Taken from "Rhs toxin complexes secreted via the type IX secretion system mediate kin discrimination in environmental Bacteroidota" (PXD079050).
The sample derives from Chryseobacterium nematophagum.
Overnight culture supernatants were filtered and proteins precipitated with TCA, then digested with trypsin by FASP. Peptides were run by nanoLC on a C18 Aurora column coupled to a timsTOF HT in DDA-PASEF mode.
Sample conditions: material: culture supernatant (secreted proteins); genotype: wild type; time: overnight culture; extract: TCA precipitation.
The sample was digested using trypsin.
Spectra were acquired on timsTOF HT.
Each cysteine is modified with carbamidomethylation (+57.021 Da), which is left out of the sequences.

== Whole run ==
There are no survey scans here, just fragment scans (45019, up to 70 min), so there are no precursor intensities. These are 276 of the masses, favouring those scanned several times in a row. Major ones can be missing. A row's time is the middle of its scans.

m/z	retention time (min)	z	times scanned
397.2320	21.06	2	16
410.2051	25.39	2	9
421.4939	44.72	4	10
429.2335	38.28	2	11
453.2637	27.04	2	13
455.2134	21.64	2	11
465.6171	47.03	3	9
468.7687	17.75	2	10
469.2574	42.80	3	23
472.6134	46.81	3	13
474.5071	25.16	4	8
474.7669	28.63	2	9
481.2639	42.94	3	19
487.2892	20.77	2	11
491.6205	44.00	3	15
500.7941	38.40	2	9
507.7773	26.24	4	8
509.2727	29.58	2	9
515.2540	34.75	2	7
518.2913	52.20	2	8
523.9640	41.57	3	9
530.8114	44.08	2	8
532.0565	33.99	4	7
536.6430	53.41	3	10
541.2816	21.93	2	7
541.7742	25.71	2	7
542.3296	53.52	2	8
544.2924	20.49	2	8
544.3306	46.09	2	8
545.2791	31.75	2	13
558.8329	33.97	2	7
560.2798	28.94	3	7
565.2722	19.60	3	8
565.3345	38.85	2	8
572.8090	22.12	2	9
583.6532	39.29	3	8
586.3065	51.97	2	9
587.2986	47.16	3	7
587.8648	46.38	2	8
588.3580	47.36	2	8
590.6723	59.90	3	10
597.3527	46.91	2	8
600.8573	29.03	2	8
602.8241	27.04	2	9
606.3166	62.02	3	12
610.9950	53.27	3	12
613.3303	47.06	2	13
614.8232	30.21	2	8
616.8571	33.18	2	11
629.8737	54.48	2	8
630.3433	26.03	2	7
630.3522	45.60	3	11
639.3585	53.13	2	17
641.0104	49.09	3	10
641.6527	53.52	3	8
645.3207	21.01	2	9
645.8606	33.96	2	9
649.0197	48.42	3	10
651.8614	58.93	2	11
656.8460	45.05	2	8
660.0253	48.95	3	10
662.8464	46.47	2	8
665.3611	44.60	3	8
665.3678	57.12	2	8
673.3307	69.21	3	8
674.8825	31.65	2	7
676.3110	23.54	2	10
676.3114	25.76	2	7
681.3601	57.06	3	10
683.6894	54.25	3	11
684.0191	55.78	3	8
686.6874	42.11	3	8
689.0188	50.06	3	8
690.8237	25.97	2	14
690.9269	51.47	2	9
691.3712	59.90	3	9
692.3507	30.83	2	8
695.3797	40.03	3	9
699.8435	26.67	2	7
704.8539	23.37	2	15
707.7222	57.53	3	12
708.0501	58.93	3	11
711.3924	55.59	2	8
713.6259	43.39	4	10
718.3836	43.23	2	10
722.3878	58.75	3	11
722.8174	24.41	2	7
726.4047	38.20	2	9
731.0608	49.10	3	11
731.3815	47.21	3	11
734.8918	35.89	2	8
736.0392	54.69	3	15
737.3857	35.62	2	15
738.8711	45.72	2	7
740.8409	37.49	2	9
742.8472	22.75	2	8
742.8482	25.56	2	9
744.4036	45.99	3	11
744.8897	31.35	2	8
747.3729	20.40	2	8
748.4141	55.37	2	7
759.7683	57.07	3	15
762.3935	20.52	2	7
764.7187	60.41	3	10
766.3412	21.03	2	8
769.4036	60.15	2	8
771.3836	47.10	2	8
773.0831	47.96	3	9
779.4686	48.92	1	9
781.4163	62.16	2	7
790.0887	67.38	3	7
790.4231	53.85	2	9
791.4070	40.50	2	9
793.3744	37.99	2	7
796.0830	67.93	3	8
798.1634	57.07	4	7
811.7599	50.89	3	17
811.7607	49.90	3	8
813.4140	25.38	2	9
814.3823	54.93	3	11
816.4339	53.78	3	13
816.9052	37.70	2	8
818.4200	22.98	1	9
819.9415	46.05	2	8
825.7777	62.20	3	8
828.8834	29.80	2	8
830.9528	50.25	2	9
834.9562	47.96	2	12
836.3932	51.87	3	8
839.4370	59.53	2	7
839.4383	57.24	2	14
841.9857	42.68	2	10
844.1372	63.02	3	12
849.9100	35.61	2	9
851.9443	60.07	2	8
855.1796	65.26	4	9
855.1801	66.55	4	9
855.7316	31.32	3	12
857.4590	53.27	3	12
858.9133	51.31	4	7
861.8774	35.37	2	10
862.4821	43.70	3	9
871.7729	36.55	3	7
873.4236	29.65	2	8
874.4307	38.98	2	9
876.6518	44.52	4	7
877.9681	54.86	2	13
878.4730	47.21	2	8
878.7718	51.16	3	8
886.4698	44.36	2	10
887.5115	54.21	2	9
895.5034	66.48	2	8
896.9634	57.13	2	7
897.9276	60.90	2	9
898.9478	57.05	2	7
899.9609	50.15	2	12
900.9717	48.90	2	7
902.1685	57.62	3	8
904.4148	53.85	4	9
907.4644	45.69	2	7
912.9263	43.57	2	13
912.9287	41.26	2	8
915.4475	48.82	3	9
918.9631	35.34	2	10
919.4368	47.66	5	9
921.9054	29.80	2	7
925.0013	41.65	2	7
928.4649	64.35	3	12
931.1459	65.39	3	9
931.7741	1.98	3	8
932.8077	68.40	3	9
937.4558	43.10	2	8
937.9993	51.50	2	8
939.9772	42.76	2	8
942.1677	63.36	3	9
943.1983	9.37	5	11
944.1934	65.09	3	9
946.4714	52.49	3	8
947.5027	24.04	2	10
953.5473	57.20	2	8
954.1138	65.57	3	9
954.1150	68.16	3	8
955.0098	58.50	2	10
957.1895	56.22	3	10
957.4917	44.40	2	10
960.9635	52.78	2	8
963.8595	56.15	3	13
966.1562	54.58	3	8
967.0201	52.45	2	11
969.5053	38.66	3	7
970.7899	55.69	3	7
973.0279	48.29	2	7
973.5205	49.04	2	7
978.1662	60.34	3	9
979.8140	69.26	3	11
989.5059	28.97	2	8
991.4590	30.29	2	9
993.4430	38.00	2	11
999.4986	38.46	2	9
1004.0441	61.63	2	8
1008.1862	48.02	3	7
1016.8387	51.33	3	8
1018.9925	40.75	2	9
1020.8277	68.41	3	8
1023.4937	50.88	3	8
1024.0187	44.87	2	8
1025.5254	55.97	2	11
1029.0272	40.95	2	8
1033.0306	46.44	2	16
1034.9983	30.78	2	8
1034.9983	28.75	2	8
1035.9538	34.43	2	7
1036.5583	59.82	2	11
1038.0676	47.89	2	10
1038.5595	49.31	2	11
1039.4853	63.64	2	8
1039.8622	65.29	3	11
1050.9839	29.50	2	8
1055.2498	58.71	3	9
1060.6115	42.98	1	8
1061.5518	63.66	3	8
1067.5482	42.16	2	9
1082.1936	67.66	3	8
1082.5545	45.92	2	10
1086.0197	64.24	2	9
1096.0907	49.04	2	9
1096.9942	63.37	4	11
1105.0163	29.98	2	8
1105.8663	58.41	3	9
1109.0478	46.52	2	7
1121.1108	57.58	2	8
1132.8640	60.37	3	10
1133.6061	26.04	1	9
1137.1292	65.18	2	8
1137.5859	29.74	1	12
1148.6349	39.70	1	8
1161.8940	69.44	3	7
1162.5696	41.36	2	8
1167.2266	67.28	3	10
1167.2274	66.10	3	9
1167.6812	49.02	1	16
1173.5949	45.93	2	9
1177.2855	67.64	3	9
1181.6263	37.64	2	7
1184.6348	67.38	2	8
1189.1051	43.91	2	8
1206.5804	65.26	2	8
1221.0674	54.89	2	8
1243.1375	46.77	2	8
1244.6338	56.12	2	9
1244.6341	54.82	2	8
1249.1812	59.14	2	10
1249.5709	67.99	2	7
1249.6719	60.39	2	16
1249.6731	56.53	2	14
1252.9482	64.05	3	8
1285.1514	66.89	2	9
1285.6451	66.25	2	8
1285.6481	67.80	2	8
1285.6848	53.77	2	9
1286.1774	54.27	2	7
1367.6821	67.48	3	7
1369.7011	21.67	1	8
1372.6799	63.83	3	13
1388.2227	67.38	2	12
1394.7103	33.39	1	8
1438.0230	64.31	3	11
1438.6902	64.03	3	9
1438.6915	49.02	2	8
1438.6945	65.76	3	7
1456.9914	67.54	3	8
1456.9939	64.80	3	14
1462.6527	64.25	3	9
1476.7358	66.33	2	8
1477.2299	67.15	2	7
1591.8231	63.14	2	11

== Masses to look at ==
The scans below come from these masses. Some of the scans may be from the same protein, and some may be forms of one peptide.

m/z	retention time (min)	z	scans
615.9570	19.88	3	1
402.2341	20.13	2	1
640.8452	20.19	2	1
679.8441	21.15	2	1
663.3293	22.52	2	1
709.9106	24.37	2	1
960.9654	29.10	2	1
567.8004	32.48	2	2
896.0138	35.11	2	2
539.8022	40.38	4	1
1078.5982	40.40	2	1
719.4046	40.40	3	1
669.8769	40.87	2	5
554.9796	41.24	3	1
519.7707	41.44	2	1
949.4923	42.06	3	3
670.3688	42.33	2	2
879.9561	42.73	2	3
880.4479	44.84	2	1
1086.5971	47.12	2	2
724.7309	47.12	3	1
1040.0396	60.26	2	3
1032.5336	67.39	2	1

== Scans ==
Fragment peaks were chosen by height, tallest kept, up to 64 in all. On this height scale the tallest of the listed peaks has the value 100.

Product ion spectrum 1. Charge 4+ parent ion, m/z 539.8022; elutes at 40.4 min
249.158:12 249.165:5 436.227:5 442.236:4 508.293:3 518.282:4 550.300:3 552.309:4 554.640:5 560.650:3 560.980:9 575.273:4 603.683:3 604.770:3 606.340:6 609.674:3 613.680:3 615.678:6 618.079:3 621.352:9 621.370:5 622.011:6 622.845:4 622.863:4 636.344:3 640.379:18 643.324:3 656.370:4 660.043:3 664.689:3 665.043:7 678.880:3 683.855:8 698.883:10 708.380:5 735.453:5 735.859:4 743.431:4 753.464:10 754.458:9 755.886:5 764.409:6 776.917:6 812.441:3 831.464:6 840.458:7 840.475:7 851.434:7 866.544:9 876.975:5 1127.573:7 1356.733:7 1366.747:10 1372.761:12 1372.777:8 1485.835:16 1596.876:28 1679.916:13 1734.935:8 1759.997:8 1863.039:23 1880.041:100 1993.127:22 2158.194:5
Peak assignments: y5 = 640.379 | y6 +L = 753.464 | y7 +L = 866.544 | y11++ = 622.845 | y12 +Q = 1372.761 | y13 +L = 1485.835 | y13++ = 743.431 | y15 +GH = 1679.916 | y15++ = 840.458 | y15+++ = 560.650 | y17 +TV = 1880.041 | y18 +I = 1993.127 | y18+++ = 665.043 | b11 = 1127.573 | y6-H2O = 735.453 | y9-NH3++ = 550.300 | y15-H2O++ = 831.464 | y17-NH3 = 1863.039 | a2 = 249.158 | internal GHLQ = 436.227
Candidates, best first:
#1 YITVGHLQAGSYLLKIDHK, confident
From: T9SS C-terminal target domain-containing protein (D1632_14110, A0A3M7L9R1)

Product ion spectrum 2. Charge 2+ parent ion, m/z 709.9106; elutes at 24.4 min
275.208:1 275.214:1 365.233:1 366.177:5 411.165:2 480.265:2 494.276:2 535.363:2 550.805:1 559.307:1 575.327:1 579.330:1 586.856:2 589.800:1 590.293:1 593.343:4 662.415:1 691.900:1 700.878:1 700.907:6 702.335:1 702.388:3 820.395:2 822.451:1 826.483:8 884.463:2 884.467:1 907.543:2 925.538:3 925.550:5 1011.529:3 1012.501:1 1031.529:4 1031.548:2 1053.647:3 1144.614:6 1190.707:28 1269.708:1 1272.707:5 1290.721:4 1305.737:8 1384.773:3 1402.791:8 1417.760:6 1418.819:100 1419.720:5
Peak assignments: y2 +KK = 275.208 | y4 +FI = 535.363 | y6 +YQ = 826.483 | y7 +V = 925.550 | y8 +K = 1053.647 | y9 +H = 1190.707 | y10 +D = 1305.737 | b3 +IDH = 366.177 | b4 +K = 494.276 | b5 +V = 593.343 | b7 +YQ = 884.463 | b8 +F = 1031.529 | b9 +I = 1144.614 | b10 +K = 1272.707 | b5-H2O = 575.327 | precursor-H2O++ = 700.907 | precursor = 1418.819
Candidates, best first:
#1 IDHKVYQFIKK, confident
From: T9SS C-terminal target domain-containing protein (D1632_14110, A0A3M7L9R1)

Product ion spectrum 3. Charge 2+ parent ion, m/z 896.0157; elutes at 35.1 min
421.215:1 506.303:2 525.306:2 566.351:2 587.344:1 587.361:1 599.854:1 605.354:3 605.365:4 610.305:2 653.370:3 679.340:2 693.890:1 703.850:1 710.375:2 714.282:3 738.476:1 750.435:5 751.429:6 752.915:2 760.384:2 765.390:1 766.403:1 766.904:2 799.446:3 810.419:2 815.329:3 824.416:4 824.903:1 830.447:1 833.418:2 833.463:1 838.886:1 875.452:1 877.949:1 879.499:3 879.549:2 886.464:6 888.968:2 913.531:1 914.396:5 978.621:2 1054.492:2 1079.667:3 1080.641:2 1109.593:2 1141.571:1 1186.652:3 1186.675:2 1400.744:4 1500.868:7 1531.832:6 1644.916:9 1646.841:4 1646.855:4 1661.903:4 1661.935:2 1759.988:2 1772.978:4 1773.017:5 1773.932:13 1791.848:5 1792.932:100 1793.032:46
Peak assignments: y7 = 751.429 | y8 +Q = 879.499 | y11 +GHL = 1186.652 | y13++ +TV = 693.890 | y14++ +I = 750.435 | b4 = 506.303 | b5 +V = 605.365 | b7 +GH = 799.446 | b14 = 1531.832 | b14++ = 766.403 | b15 +L = 1644.916 | b5-H2O = 587.361 | b13-H2O = 1400.744 | b14++ isotope = 766.904
Candidates, best first:
#1 KYITVGHLQAGSYLLK, fairly confident
From: T9SS C-terminal target domain-containing protein (D1632_14110, A0A3M7L9R1)

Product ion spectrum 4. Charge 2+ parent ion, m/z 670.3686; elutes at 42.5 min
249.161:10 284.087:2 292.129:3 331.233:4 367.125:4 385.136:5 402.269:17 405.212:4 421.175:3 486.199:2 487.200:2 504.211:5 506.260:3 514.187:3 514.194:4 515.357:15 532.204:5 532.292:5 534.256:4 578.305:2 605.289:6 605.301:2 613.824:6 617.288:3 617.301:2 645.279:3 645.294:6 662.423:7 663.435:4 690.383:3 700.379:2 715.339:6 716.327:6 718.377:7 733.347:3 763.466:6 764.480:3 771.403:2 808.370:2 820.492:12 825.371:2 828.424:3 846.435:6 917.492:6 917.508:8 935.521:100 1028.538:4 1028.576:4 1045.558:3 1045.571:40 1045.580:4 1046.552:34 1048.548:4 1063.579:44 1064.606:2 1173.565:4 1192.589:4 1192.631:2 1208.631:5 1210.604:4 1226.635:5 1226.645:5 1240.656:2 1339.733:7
Peak assignments: y3 +LAK = 331.233 | y4 +A = 402.269 | y5 +I = 515.357 | y6 +F = 662.423 | y7 +T = 763.466 | y8 +G = 820.492 | y9 +N(deam) = 935.521 | y10 +Q = 1063.579 | y10++ = 532.292 | y11 +Y = 1226.645 | y11++ = 613.824 | b3 +IYQ = 405.212 | b7 = 825.371 | y9-H2O = 917.508 | y10-H2O = 1045.571 | y10-NH3 = 1046.552 | y11-H2O = 1208.631 | y11-NH3++ = 605.301 | a2 = 249.161 | internal YQ = 292.129 | internal N(deam)GTF = 421.175
Candidates, best first:
#1 IYQN(deam)GTFIALAK, confident
From: T9SS C-terminal target domain-containing protein (D1632_14110, A0A3M7L9R1)

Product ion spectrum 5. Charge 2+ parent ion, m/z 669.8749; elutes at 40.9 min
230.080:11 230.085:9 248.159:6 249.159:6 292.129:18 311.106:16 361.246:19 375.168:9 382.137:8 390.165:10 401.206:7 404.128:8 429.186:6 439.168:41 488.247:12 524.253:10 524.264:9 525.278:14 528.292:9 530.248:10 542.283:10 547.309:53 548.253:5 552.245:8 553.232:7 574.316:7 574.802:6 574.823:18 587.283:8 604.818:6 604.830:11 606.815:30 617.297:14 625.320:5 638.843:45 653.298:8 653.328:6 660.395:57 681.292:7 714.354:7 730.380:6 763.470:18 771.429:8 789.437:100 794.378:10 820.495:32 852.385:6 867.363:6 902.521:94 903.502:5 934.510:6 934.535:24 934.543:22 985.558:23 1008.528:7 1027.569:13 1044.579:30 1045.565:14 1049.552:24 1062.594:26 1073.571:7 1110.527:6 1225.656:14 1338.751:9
Relative to scan 4, this peptide measures about 0.99 Da lighter. Recurring here: that scan's y7 and y8. Moved by the same mass: that scan's y9 to 934.535, y10 to 1062.594, y11 to 1225.656.
Peak assignments: y7 = 763.470 | y8 +G = 820.495 | y9 +N = 934.535 | y10 +Q = 1062.594 | y11 +Y = 1225.656 | y10-H2O = 1044.579 | y10-NH3 = 1045.565 | y11-NH3++ = 604.818 | a2 = 249.159
Candidates, best first:
#1 IYQNGTFIALAK, confident
From: T9SS C-terminal target domain-containing protein (D1632_14110, A0A3M7L9R1)
Further peaks fit a co-eluting peptide: GAYM(ox)IEIGEITK, charge 2, m/z 670.84; its peaks: y2 = 248.159 | b3 = 292.129 | y3 = 361.246 | b4 = 439.168 | y5 = 547.309 | b5 = 552.245 | y6 = 660.395 | b6 = 681.292 | y7 = 789.437 | b7 = 794.378 | y8 = 902.521 | y9 = 1049.552

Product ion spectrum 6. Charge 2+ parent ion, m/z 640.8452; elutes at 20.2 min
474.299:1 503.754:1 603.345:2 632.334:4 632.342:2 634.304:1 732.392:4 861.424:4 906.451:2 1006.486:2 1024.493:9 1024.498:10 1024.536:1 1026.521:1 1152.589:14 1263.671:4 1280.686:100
Peak assignments: y4 = 474.299 | y5 +E = 603.345 | y6 +E = 732.392 | y7 +E = 861.424 | y8 +Y = 1024.493 | y9 +K = 1152.589 | b7 = 906.451 | y8-H2O = 1006.486 | y8-H2O++ = 503.754 | precursor-NH3++ = 632.334 | precursor = 1280.686
Candidates, best first:
#1 KKYEEEVSLR, confident

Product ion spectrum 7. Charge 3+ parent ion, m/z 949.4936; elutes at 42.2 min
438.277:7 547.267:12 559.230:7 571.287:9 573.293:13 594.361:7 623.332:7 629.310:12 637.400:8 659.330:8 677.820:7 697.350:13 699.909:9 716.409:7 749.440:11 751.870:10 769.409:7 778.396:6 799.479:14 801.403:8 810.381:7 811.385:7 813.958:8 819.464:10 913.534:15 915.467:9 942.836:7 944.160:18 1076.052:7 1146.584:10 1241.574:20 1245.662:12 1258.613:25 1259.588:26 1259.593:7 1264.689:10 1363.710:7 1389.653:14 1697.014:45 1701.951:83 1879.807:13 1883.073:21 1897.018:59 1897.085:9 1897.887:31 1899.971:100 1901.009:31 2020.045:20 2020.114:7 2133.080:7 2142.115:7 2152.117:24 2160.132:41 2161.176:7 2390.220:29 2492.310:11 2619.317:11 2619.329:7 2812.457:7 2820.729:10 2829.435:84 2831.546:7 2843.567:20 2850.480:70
Peak assignments: y6 = 716.409 | y11 = 1146.584 | y12 +V = 1245.662 | y12++ = 623.332 | y20 = 2160.132 | y24 = 2619.317 | b5 = 559.230 | b11 = 1258.613 | b12 +M = 1389.653 | b13++ +I = 751.870 | b14++ +V = 801.403 | y5-NH3 = 571.287 | y20-H2O = 2142.115 | b11-NH3 = 1241.574
Candidates, best first:
#1 NITDDKPFVNNMIVVGASTNKNDALR, fairly confident
From: Peptidase S8 (D1632_14605, A0A3M7L7S0)

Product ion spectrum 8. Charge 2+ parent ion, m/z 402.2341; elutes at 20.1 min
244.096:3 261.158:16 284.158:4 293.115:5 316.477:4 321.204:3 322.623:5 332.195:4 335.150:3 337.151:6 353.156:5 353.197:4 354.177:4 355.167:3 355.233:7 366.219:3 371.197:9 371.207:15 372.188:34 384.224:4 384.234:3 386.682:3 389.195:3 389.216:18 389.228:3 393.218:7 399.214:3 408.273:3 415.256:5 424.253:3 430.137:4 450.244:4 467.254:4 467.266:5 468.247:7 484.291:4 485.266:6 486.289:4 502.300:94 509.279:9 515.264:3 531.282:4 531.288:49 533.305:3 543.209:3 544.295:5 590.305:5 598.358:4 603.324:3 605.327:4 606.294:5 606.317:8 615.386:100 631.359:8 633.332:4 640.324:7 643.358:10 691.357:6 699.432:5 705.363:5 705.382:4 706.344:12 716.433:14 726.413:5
Peak assignments: y2 +NK = 261.158 | y3 +Q = 389.216 | y4 +L = 502.300 | y5 +I = 615.386 | y6 +T = 716.433 | b4 = 415.256 | y3-H2O = 371.207 | y3-NH3 = 372.188 | y4-H2O = 484.291 | y5-NH3 = 598.358 | b3-H2O = 284.158 | internal ILQ = 355.233
Candidates, best first:
#1 STILQNK, confident
From: Gliding motility-associated C-terminal domain-containing protein (D1632_03315, A0A3M7LE62)

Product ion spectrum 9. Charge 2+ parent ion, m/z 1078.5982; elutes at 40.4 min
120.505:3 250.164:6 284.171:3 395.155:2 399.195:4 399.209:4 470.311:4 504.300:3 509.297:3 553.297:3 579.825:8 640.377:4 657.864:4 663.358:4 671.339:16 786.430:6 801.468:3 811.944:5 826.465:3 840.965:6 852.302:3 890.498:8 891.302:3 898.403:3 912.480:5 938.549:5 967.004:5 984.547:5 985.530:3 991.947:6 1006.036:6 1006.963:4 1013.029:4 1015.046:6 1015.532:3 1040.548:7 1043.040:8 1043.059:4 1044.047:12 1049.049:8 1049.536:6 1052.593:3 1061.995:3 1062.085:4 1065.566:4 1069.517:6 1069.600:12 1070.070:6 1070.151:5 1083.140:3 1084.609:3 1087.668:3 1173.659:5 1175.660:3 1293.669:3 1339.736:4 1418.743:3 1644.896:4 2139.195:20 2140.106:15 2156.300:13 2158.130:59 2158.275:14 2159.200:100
Peak assignments: y2 +HK = 284.171 | y3 +D = 399.195 | y5 +KI = 640.377 | y10 = 1173.659 | y14++ = 811.944 | b6 = 671.339 | b8 +LQ = 912.480 | b10 +AG = 1040.548 | b15 = 1644.896 | precursor-H2O++ = 1069.600 | precursor-NH3++ = 1070.070
Candidates, best first:
#1 YITVGHLQAGSYLLKIDHK, fairly confident
From: T9SS C-terminal target domain-containing protein (D1632_14110, A0A3M7L9R1)

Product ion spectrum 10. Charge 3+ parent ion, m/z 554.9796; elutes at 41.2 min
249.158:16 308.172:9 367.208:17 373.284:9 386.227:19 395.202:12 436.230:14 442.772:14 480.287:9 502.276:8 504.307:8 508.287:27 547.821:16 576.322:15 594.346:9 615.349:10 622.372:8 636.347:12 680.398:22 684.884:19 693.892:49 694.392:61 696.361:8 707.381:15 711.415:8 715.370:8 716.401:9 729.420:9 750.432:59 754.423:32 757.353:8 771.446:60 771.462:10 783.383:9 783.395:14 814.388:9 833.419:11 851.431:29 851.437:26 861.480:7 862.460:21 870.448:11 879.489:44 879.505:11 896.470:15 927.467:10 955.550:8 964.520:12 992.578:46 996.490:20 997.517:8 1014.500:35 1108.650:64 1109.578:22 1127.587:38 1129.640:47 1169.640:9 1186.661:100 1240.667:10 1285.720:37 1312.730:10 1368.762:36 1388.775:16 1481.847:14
Compared with scan 3, this peptide measures about 128.10 Da lighter. Recurring here: that scan's y8, y11, y13++ and y14++.
Peak assignments: y3 +LLK = 373.284 | y6 +GSY = 680.398 | y8 +QA = 879.489 | y9 +L = 992.578 | y10 +H = 1129.640 | y11 +G = 1186.661 | y12 +V = 1285.720 | y13++ +T = 693.892 | y14++ +I = 750.432 | b11 = 1127.587 | y8-H2O = 861.480 | y8-NH3 = 862.460 | y11-NH3 = 1169.640 | y13-H2O = 1368.762 | y13-H2O++ = 684.884 | y14-H2O = 1481.847 | b11-H2O = 1109.578 | a2 = 249.158 | internal GHL = 308.172 | internal TVGH = 395.202 | internal GHLQ = 436.230 | y13++ isotope = 694.392
Candidates, best first:
#1 YITVGHLQAGSYLLK, confident
From: T9SS C-terminal target domain-containing protein (D1632_14110, A0A3M7L9R1)

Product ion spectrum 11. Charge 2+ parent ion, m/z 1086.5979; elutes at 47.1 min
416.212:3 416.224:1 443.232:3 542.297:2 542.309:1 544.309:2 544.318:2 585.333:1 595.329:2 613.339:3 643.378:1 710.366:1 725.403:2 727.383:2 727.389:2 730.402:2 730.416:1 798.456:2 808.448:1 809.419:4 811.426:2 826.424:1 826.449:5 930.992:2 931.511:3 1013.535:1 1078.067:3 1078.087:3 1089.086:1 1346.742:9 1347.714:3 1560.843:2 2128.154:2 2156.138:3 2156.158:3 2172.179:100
Peak assignments: y4 = 416.212 | y5 +K = 544.309 | y6 +V = 643.378 | y7 +S = 730.416 | y13 = 1346.742 | y18++ = 930.992 | b4 = 443.232 | b5 +V = 542.297 | b6 +A = 613.339 | b7 +N = 727.383 | b8 +V = 826.449 | b20++ = 1013.535 | b6-H2O = 595.329 | b7-NH3 = 710.366 | b8-H2O = 808.448 | b8-NH3 = 809.419 | a8 = 798.456 | precursor-NH3++ = 1078.087 | precursor = 2172.179
Candidates, best first:
#1 TPLMVANVPYGSVLSVKPGDK, confident
From: DNA-directed RNA polymerase subunit beta' (rpoC, A0A3M7L5P4)

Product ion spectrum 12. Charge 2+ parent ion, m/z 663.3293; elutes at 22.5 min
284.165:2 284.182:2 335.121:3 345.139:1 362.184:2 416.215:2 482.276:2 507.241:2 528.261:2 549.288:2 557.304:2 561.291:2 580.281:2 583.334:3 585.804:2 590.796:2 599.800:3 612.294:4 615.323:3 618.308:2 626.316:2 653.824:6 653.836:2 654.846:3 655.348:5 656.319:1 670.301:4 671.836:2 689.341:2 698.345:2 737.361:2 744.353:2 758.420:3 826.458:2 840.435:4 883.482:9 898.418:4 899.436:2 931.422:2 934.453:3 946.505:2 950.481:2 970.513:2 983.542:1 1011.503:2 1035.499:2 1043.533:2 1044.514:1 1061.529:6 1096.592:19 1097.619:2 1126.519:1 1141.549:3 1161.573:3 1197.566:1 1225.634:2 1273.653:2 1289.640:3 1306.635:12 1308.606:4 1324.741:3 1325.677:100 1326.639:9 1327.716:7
Peak assignments: y4 = 482.276 | y6 +YI = 758.420 | y8 +TS = 946.505 | y9 +D = 1061.529 | y9-H2O = 1043.533 | y9-NH3 = 1044.514
Candidates, best first:
#1 YTDTSYIHPTK, fairly confident
From: Glycoside hydrolase family 97 protein (D1632_09160, A0A3M7LCK0)

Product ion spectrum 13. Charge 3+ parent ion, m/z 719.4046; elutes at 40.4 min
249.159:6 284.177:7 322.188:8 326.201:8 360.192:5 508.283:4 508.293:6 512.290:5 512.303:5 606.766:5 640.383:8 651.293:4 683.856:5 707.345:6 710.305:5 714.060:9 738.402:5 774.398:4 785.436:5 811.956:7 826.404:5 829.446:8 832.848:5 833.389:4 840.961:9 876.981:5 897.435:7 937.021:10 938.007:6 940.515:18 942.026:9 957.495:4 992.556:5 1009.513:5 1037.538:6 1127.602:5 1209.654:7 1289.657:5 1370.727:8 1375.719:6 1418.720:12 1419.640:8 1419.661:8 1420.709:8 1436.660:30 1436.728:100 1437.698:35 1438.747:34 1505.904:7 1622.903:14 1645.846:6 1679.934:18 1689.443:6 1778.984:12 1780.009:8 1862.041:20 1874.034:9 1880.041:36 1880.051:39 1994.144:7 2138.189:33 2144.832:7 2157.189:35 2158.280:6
Same neutral mass as scan 9, at another charge and at about the same time. The peaks in common include that scan's y2, y5 and y14++.
Peak assignments: y2 +HK = 284.177 | y4 +ID = 512.290 | y5 +K = 640.383 | y14 = 1622.903 | y14++ = 811.956 | y15 +G = 1679.934 | y16 +V = 1778.984 | y17 +T = 1880.041 | y17++ = 940.515 | b11 = 1127.602 | b17++ = 937.021 | y17-H2O = 1862.041 | b3-H2O = 360.192 | a2 = 249.159
Candidates, best first:
#1 YITVGHLQAGSYLLKIDHK, fairly confident
From: T9SS C-terminal target domain-containing protein (D1632_14110, A0A3M7L9R1)

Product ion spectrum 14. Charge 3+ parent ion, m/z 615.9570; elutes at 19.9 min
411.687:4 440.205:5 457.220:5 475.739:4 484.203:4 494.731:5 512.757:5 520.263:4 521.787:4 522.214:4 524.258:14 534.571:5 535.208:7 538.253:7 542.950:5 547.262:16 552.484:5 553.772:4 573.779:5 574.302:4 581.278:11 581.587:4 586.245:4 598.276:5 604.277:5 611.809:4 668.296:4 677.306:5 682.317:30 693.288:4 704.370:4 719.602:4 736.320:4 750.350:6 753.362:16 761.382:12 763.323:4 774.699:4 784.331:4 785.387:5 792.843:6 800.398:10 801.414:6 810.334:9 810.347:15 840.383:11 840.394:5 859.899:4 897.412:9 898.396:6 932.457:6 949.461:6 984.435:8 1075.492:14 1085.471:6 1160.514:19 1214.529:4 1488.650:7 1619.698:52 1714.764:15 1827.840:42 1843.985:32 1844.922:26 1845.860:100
Peak assignments: y4 = 581.278 | y5 +T = 682.317 | y6 +A = 753.362 | y7 +S = 840.383 | y8 +G = 897.412 | y9 +S = 984.435 | y10 +T = 1085.471 | y11 +E = 1214.529 | y13 +HH = 1488.650 | y14 +M = 1619.698 | y14++ = 810.347 | b6 = 761.382 | b8 +TS = 949.461 | b10++ +GS = 547.262 | y6-NH3 = 736.320 | y7-H2O++ = 411.687 | y8-H2O++ = 440.205 | y9-NH3++ = 484.203 | y15-H2O = 1714.764 | b9-H2O++ = 494.731 | b10-H2O = 1075.492 | b10-H2O++ = 538.253 | b11-H2O++ = 573.779 | precursor = 1845.860 | internal MHHE = 535.208
Candidates, best first:
#1 LIMHHETSGSATNYER, confident
From: Glycoside hydrolase family 97 protein (D1632_09160, A0A3M7LCK0)

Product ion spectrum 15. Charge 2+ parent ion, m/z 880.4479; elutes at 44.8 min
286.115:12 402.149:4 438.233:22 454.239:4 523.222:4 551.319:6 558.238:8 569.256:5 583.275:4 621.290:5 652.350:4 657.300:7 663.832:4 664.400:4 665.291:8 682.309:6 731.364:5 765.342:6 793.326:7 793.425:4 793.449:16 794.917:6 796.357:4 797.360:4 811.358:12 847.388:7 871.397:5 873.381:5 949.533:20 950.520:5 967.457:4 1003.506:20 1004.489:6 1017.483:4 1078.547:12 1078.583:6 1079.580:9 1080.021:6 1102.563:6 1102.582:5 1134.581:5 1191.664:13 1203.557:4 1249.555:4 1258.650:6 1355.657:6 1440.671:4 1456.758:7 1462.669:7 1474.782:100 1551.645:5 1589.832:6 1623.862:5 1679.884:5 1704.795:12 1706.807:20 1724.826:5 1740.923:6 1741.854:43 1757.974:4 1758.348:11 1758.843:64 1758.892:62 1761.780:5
Peak assignments: y3 +YQK = 438.233 | y4 +I = 551.319 | y5 +L = 664.400 | y6 +E = 793.449 | y8 +GV = 949.533 | y9 +Q(deam) = 1078.583 | y10 +L = 1191.664 | y13 +PAD = 1474.782 | y14++ +N = 794.917 | b3 +NGN = 286.115 | b7 = 682.309 | b8 +Q(deam) = 811.358 | b10 +GV = 967.457 | y13-H2O = 1456.758 | b7-NH3 = 665.291 | internal PADLQ(deam)G = 583.275
Candidates, best first:
#1 NGNPADLQ(deam)GVELIYQK, confident
From: Protein GrpE (grpE, A0A3M7L9C8)

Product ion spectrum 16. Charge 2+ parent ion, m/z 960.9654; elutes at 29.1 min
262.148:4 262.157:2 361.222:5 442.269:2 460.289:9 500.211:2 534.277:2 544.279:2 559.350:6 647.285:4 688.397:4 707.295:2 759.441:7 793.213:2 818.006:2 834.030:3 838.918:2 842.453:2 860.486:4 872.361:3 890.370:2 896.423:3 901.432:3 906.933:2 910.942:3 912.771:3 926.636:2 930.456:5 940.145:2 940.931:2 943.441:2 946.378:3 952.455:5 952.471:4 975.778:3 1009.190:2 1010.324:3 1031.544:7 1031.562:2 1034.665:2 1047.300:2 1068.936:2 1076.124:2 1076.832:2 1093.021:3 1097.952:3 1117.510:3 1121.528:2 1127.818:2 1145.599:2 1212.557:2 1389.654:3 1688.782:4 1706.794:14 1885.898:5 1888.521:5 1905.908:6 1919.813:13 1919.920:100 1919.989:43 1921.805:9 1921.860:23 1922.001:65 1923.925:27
Peak assignments: y2 +SR = 262.148 | y3 +V = 361.222 | y4 +V = 460.289 | y5 +V = 559.350 | y6 +E = 688.397 | y7 +A = 759.441 | y8 +T = 860.486 | y10 +GN = 1031.544 | y11 +N = 1145.599 | y13 +DE = 1389.654 | y16 +TSE = 1706.794 | b6 = 647.285 | b8 +EN = 890.370 | y4-H2O = 442.269 | y16-H2O = 1688.782 | y17-H2O++ = 901.432 | b8-H2O = 872.361 | precursor-NH3++ = 952.455
Candidates, best first:
#1 TITSEDENGNTAEVVVSR, confident
From: DNA-directed RNA polymerase subunit beta' (rpoC, A0A3M7L5P4)

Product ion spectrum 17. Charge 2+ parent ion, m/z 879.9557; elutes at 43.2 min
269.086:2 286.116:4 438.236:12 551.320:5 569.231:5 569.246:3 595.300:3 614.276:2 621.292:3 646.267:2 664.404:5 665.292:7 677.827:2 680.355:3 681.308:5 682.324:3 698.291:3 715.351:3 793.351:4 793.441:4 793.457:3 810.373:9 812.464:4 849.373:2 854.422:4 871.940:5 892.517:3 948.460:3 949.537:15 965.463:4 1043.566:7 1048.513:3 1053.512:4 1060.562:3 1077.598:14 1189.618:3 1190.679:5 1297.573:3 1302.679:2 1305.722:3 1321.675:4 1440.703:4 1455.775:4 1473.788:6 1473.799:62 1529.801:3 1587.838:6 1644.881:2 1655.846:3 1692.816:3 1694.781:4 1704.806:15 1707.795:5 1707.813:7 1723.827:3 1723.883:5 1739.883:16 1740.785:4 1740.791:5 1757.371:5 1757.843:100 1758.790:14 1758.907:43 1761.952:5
Compared with scan 15, the neutral mass is about 0.98 Da lighter. Shared peaks include scan 15's b3, b7, y3, y4, y5, y6 and y8. Shifted by that mass: scan 15's b8 to 810.373, y9 to 1077.598, y10 to 1190.679, y13 to 1473.799.
Peak assignments: y3 +YQK = 438.236 | y4 +I = 551.320 | y5 +L = 664.404 | y6 +E = 793.441 | y7 +V = 892.517 | y8 +G = 949.537 | y9 +Q = 1077.598 | y10 +L = 1190.679 | y11 +D = 1305.722 | y13 +PA = 1473.799 | y14 +N = 1587.838 | y15 +G = 1644.881 | b3 +NGN = 286.116 | b6 +PAD = 569.231 | b7 +L = 682.324 | b8 +Q = 810.373 | b13 = 1321.675 | y9-NH3 = 1060.562 | y12-NH3++ = 680.355 | y13-H2O = 1455.775 | b3-NH3 = 269.086 | b7-NH3 = 665.292 | b8-NH3 = 793.351 | b10-H2O = 948.460 | precursor = 1758.907
Candidates, best first:
#1 NGNPADLQGVELIYQK, confident
From: Protein GrpE (grpE, A0A3M7L9C8)

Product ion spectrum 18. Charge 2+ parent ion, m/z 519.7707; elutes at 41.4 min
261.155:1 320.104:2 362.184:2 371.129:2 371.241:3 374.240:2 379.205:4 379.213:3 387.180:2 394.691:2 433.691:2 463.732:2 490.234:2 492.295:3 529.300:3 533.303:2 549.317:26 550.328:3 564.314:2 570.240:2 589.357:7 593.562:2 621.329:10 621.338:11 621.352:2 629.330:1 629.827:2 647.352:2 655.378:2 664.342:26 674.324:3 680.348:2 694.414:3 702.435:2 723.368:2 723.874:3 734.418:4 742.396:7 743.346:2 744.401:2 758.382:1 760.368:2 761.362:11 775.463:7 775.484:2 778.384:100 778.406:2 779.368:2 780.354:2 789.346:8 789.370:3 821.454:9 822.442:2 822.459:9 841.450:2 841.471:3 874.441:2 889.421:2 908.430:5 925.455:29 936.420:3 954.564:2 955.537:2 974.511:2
Peak assignments: y3 +GFR = 379.205 | y4 +L = 492.295 | y5 +G = 549.317 | y6 +D = 664.342 | y7 +N = 778.384 | y8 +F = 925.455 | b4 = 490.234 | y3-NH3 = 362.184 | y7-H2O = 760.368 | y7-NH3 = 761.362 | y8-NH3 = 908.430
Candidates, best first:
#1 LFNDGLGFR, confident
From: Glycoside hydrolase family 97 protein (D1632_09160, A0A3M7LCK0)

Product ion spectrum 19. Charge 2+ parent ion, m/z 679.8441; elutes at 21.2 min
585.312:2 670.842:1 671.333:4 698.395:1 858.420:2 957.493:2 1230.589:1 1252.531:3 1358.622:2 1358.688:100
Peak assignments: y6 = 585.312 | y7 +L = 698.395 | y8 +C = 858.420 | y9 +V = 957.493 | y12 +SGE = 1230.589 | precursor-H2O++ = 670.842 | precursor-NH3++ = 671.333 | precursor = 1358.688
Candidates, best first:
#1 KSGEVCLNGPAAR, fairly confident
From: Aspartate 1-decarboxylase (panD, A0A3M7THE7)

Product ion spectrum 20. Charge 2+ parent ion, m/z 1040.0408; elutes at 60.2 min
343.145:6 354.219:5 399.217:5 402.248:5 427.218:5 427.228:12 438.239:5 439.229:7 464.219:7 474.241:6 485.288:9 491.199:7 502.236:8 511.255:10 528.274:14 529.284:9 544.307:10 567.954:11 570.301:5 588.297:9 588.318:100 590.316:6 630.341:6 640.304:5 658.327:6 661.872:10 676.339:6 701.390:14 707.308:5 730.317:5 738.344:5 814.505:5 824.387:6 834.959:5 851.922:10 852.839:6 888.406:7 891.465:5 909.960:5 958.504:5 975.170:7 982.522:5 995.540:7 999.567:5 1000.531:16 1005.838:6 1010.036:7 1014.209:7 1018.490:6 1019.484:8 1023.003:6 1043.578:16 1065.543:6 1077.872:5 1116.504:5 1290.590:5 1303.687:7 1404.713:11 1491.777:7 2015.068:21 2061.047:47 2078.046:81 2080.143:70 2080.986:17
Peak assignments: y5 = 588.318 | y6 +I = 701.390 | y11 = 1303.687 | y12 +T = 1404.713 | b4 = 427.228 | b5 +T = 528.274 | b13 = 1491.777 | y4-NH3 = 474.241 | y10-NH3++ = 570.301 | b5-NH3 = 511.255 | b6-NH3 = 658.327 | b9-H2O = 1018.490 | b9-NH3 = 1019.484
Candidates, best first:
#1 QGLQTFTM(ox)INDLIPNMVK, fairly confident
From: Peptidase S8 (D1632_14605, A0A3M7L7S0)

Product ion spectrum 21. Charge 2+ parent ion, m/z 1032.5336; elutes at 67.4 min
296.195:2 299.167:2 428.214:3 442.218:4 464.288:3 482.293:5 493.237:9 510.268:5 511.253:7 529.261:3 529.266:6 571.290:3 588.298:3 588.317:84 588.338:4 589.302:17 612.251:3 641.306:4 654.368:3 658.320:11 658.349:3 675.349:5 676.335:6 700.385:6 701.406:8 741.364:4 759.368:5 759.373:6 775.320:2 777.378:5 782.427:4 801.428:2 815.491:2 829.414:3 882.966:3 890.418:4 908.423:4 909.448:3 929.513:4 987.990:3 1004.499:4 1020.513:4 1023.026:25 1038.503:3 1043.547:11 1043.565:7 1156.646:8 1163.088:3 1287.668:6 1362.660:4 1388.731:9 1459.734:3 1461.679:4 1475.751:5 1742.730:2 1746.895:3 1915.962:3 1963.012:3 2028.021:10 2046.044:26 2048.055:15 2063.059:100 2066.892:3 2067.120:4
Peak assignments: y5 = 588.317 | y6 +I = 701.406 | y8 +DL = 929.513 | y9 +N = 1043.547 | y10 +I = 1156.646 | y11 +M = 1287.668 | y12 +T = 1388.731 | y15++ +QTF = 882.966 | b3 +QGL = 299.167 | b6 +QTF = 675.349 | b9 +TMI = 1020.513 | b12 +NDL = 1362.660 | b13 +I = 1475.751 | y5-NH3 = 571.290 | y15-H2O = 1746.895 | b5-H2O = 510.268 | b5-NH3 = 511.253 | b6-NH3 = 658.320 | b7-NH3 = 759.368 | b8-NH3 = 890.418 | precursor-H2O++ = 1023.026 | precursor = 2063.059
Candidates, best first:
#1 QGLQTFTMINDLIPNMVK as its M+1 isotope, leaning
#2 Q(deam)GLQTFTMINDLIPNMVK, doubtful
From: Peptidase S8 (D1632_14605, A0A3M7L7S0)

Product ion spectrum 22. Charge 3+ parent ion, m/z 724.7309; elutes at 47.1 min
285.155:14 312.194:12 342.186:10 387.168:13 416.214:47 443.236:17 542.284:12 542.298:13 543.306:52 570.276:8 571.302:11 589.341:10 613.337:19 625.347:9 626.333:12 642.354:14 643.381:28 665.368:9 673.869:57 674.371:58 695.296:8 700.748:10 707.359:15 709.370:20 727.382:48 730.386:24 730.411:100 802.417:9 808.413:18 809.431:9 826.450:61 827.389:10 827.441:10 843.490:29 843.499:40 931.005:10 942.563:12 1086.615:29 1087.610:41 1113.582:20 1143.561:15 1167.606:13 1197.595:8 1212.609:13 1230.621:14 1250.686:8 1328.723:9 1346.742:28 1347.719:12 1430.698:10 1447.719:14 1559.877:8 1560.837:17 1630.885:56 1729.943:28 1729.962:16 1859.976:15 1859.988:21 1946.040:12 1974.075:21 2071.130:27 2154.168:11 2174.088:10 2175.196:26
The same neutral mass as scan 11, at another charge and at about the same time. Shared peaks include that scan's b6, b7, b8, y4, y6, y7, y13 and y18++.
Peak assignments: y4 = 416.214 | y6 +VK = 643.381 | y7 +S = 730.411 | y8 +L = 843.490 | y9 +V = 942.563 | y11 +GS = 1086.615 | y12++ +Y = 625.347 | y13 +P = 1346.742 | y13++ = 673.869 | y16 +ANV = 1630.885 | y17 +V = 1729.943 | y18++ +M = 931.005 | y19 +L = 1974.075 | y20 +P = 2071.130 | b3 +TPL = 312.194 | b4 +M = 443.236 | b5 +V = 542.298 | b6 +A = 613.337 | b7 +N = 727.382 | b8 +V = 826.450 | b12 = 1230.621 | y13-H2O = 1328.723 | y13-NH3++ = 665.368 | b7-H2O = 709.370 | b8-NH3 = 809.431 | b12-H2O = 1212.609 | internal VAN = 285.155 | internal PLM = 342.186 | internal PLMVAN = 626.333 | y13++ isotope = 674.371
Candidates, best first:
#1 TPLMVANVPYGSVLSVKPGDK, confident
From: DNA-directed RNA polymerase subunit beta' (rpoC, A0A3M7L5P4)

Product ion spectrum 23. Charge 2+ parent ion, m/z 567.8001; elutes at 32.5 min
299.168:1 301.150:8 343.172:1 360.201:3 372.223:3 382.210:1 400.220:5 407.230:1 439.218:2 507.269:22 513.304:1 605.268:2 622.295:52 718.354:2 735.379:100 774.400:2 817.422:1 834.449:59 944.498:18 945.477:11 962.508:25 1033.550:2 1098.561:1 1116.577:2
Peak assignments: y3 +QGR = 360.201 | y4 +F = 507.269 | y5 +D = 622.295 | y6 +L = 735.379 | y7 +V = 834.449 | y8 +Q = 962.508 | y9 +A = 1033.550 | b3 +TAQ = 301.150 | b4 +V = 400.220 | b5 +L = 513.304 | y3-NH3 = 343.172 | y5-NH3 = 605.268 | y6-NH3 = 718.354 | y7-NH3 = 817.422 | y8-H2O = 944.498 | y8-NH3 = 945.477 | b4-H2O = 382.210 | a4 = 372.223
Candidates, best first:
#1 TAQVLDFQGR, confident
From: T9SS C-terminal target domain-containing protein (D1632_14110, A0A3M7L9R1)

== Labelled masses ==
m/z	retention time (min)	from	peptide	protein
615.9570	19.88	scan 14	LIMHHETSGSATNYER	Glycoside hydrolase family 97 protein (A0A3M7LCK0)
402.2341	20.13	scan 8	STILQNK	Gliding motility-associated C-terminal domain-containing protein (A0A3M7LE62)
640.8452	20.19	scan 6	KKYEEEVSLR	-
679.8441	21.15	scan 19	KSGEVCLNGPAAR	panD
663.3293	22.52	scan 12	YTDTSYIHPTK	Glycoside hydrolase family 97 protein (A0A3M7LCK0)
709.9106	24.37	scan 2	IDHKVYQFIKK	T9SS C-terminal target domain-containing protein (A0A3M7L9R1)
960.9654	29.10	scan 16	TITSEDENGNTAEVVVSR	rpoC
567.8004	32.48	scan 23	TAQVLDFQGR	T9SS C-terminal target domain-containing protein (A0A3M7L9R1)
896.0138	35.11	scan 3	KYITVGHLQAGSYLLK	T9SS C-terminal target domain-containing protein (A0A3M7L9R1)
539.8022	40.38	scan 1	YITVGHLQAGSYLLKIDHK	T9SS C-terminal target domain-containing protein (A0A3M7L9R1)
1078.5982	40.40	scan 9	YITVGHLQAGSYLLKIDHK	T9SS C-terminal target domain-containing protein (A0A3M7L9R1)
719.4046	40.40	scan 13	YITVGHLQAGSYLLKIDHK	T9SS C-terminal target domain-containing protein (A0A3M7L9R1)
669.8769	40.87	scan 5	IYQNGTFIALAK	T9SS C-terminal target domain-containing protein (A0A3M7L9R1)
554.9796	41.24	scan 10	YITVGHLQAGSYLLK	T9SS C-terminal target domain-containing protein (A0A3M7L9R1)
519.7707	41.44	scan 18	LFNDGLGFR	Glycoside hydrolase family 97 protein (A0A3M7LCK0)
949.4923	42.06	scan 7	NITDDKPFVNNMIVVGASTNKNDALR	Peptidase S8 (A0A3M7L7S0)
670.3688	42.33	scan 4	IYQN(deam)GTFIALAK	T9SS C-terminal target domain-containing protein (A0A3M7L9R1)
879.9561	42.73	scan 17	NGNPADLQGVELIYQK	grpE
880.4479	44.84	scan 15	NGNPADLQ(deam)GVELIYQK	grpE
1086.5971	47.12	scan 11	TPLMVANVPYGSVLSVKPGDK	rpoC
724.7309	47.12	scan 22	TPLMVANVPYGSVLSVKPGDK	rpoC
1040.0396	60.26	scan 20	QGLQTFTM(ox)INDLIPNMVK	Peptidase S8 (A0A3M7L7S0)
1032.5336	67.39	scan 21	QGLQTFTMINDLIPNMVK as its M+1 isotope (modification uncertain)	Peptidase S8 (A0A3M7L7S0)

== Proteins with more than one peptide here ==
- Scans 1, 2, 3, 4, 5, 9, 10, 13 and 23: 6 peptides of T9SS C-terminal target domain-containing protein (D1632_14110, A0A3M7L9R1). These scans cover residues 327-338, 576-585 and 598-624 of its 624 residues.
- Scans 7, 20 and 21: 2 peptides of Peptidase S8 (D1632_14605, A0A3M7L7S0). These scans cover residues 180-197 and 411-436 of its 556 residues.
- Scans 11, 16 and 22: 2 peptides of DNA-directed RNA polymerase subunit beta' (rpoC, A0A3M7L5P4). These scans cover residues 972-989 and 1003-1023 of its 1421 residues.
- Scans 12, 14 and 18: 3 peptides of Glycoside hydrolase family 97 protein (D1632_09160, A0A3M7LCK0). These scans cover residues 138-146, 308-318 and 425-440 of its 718 residues.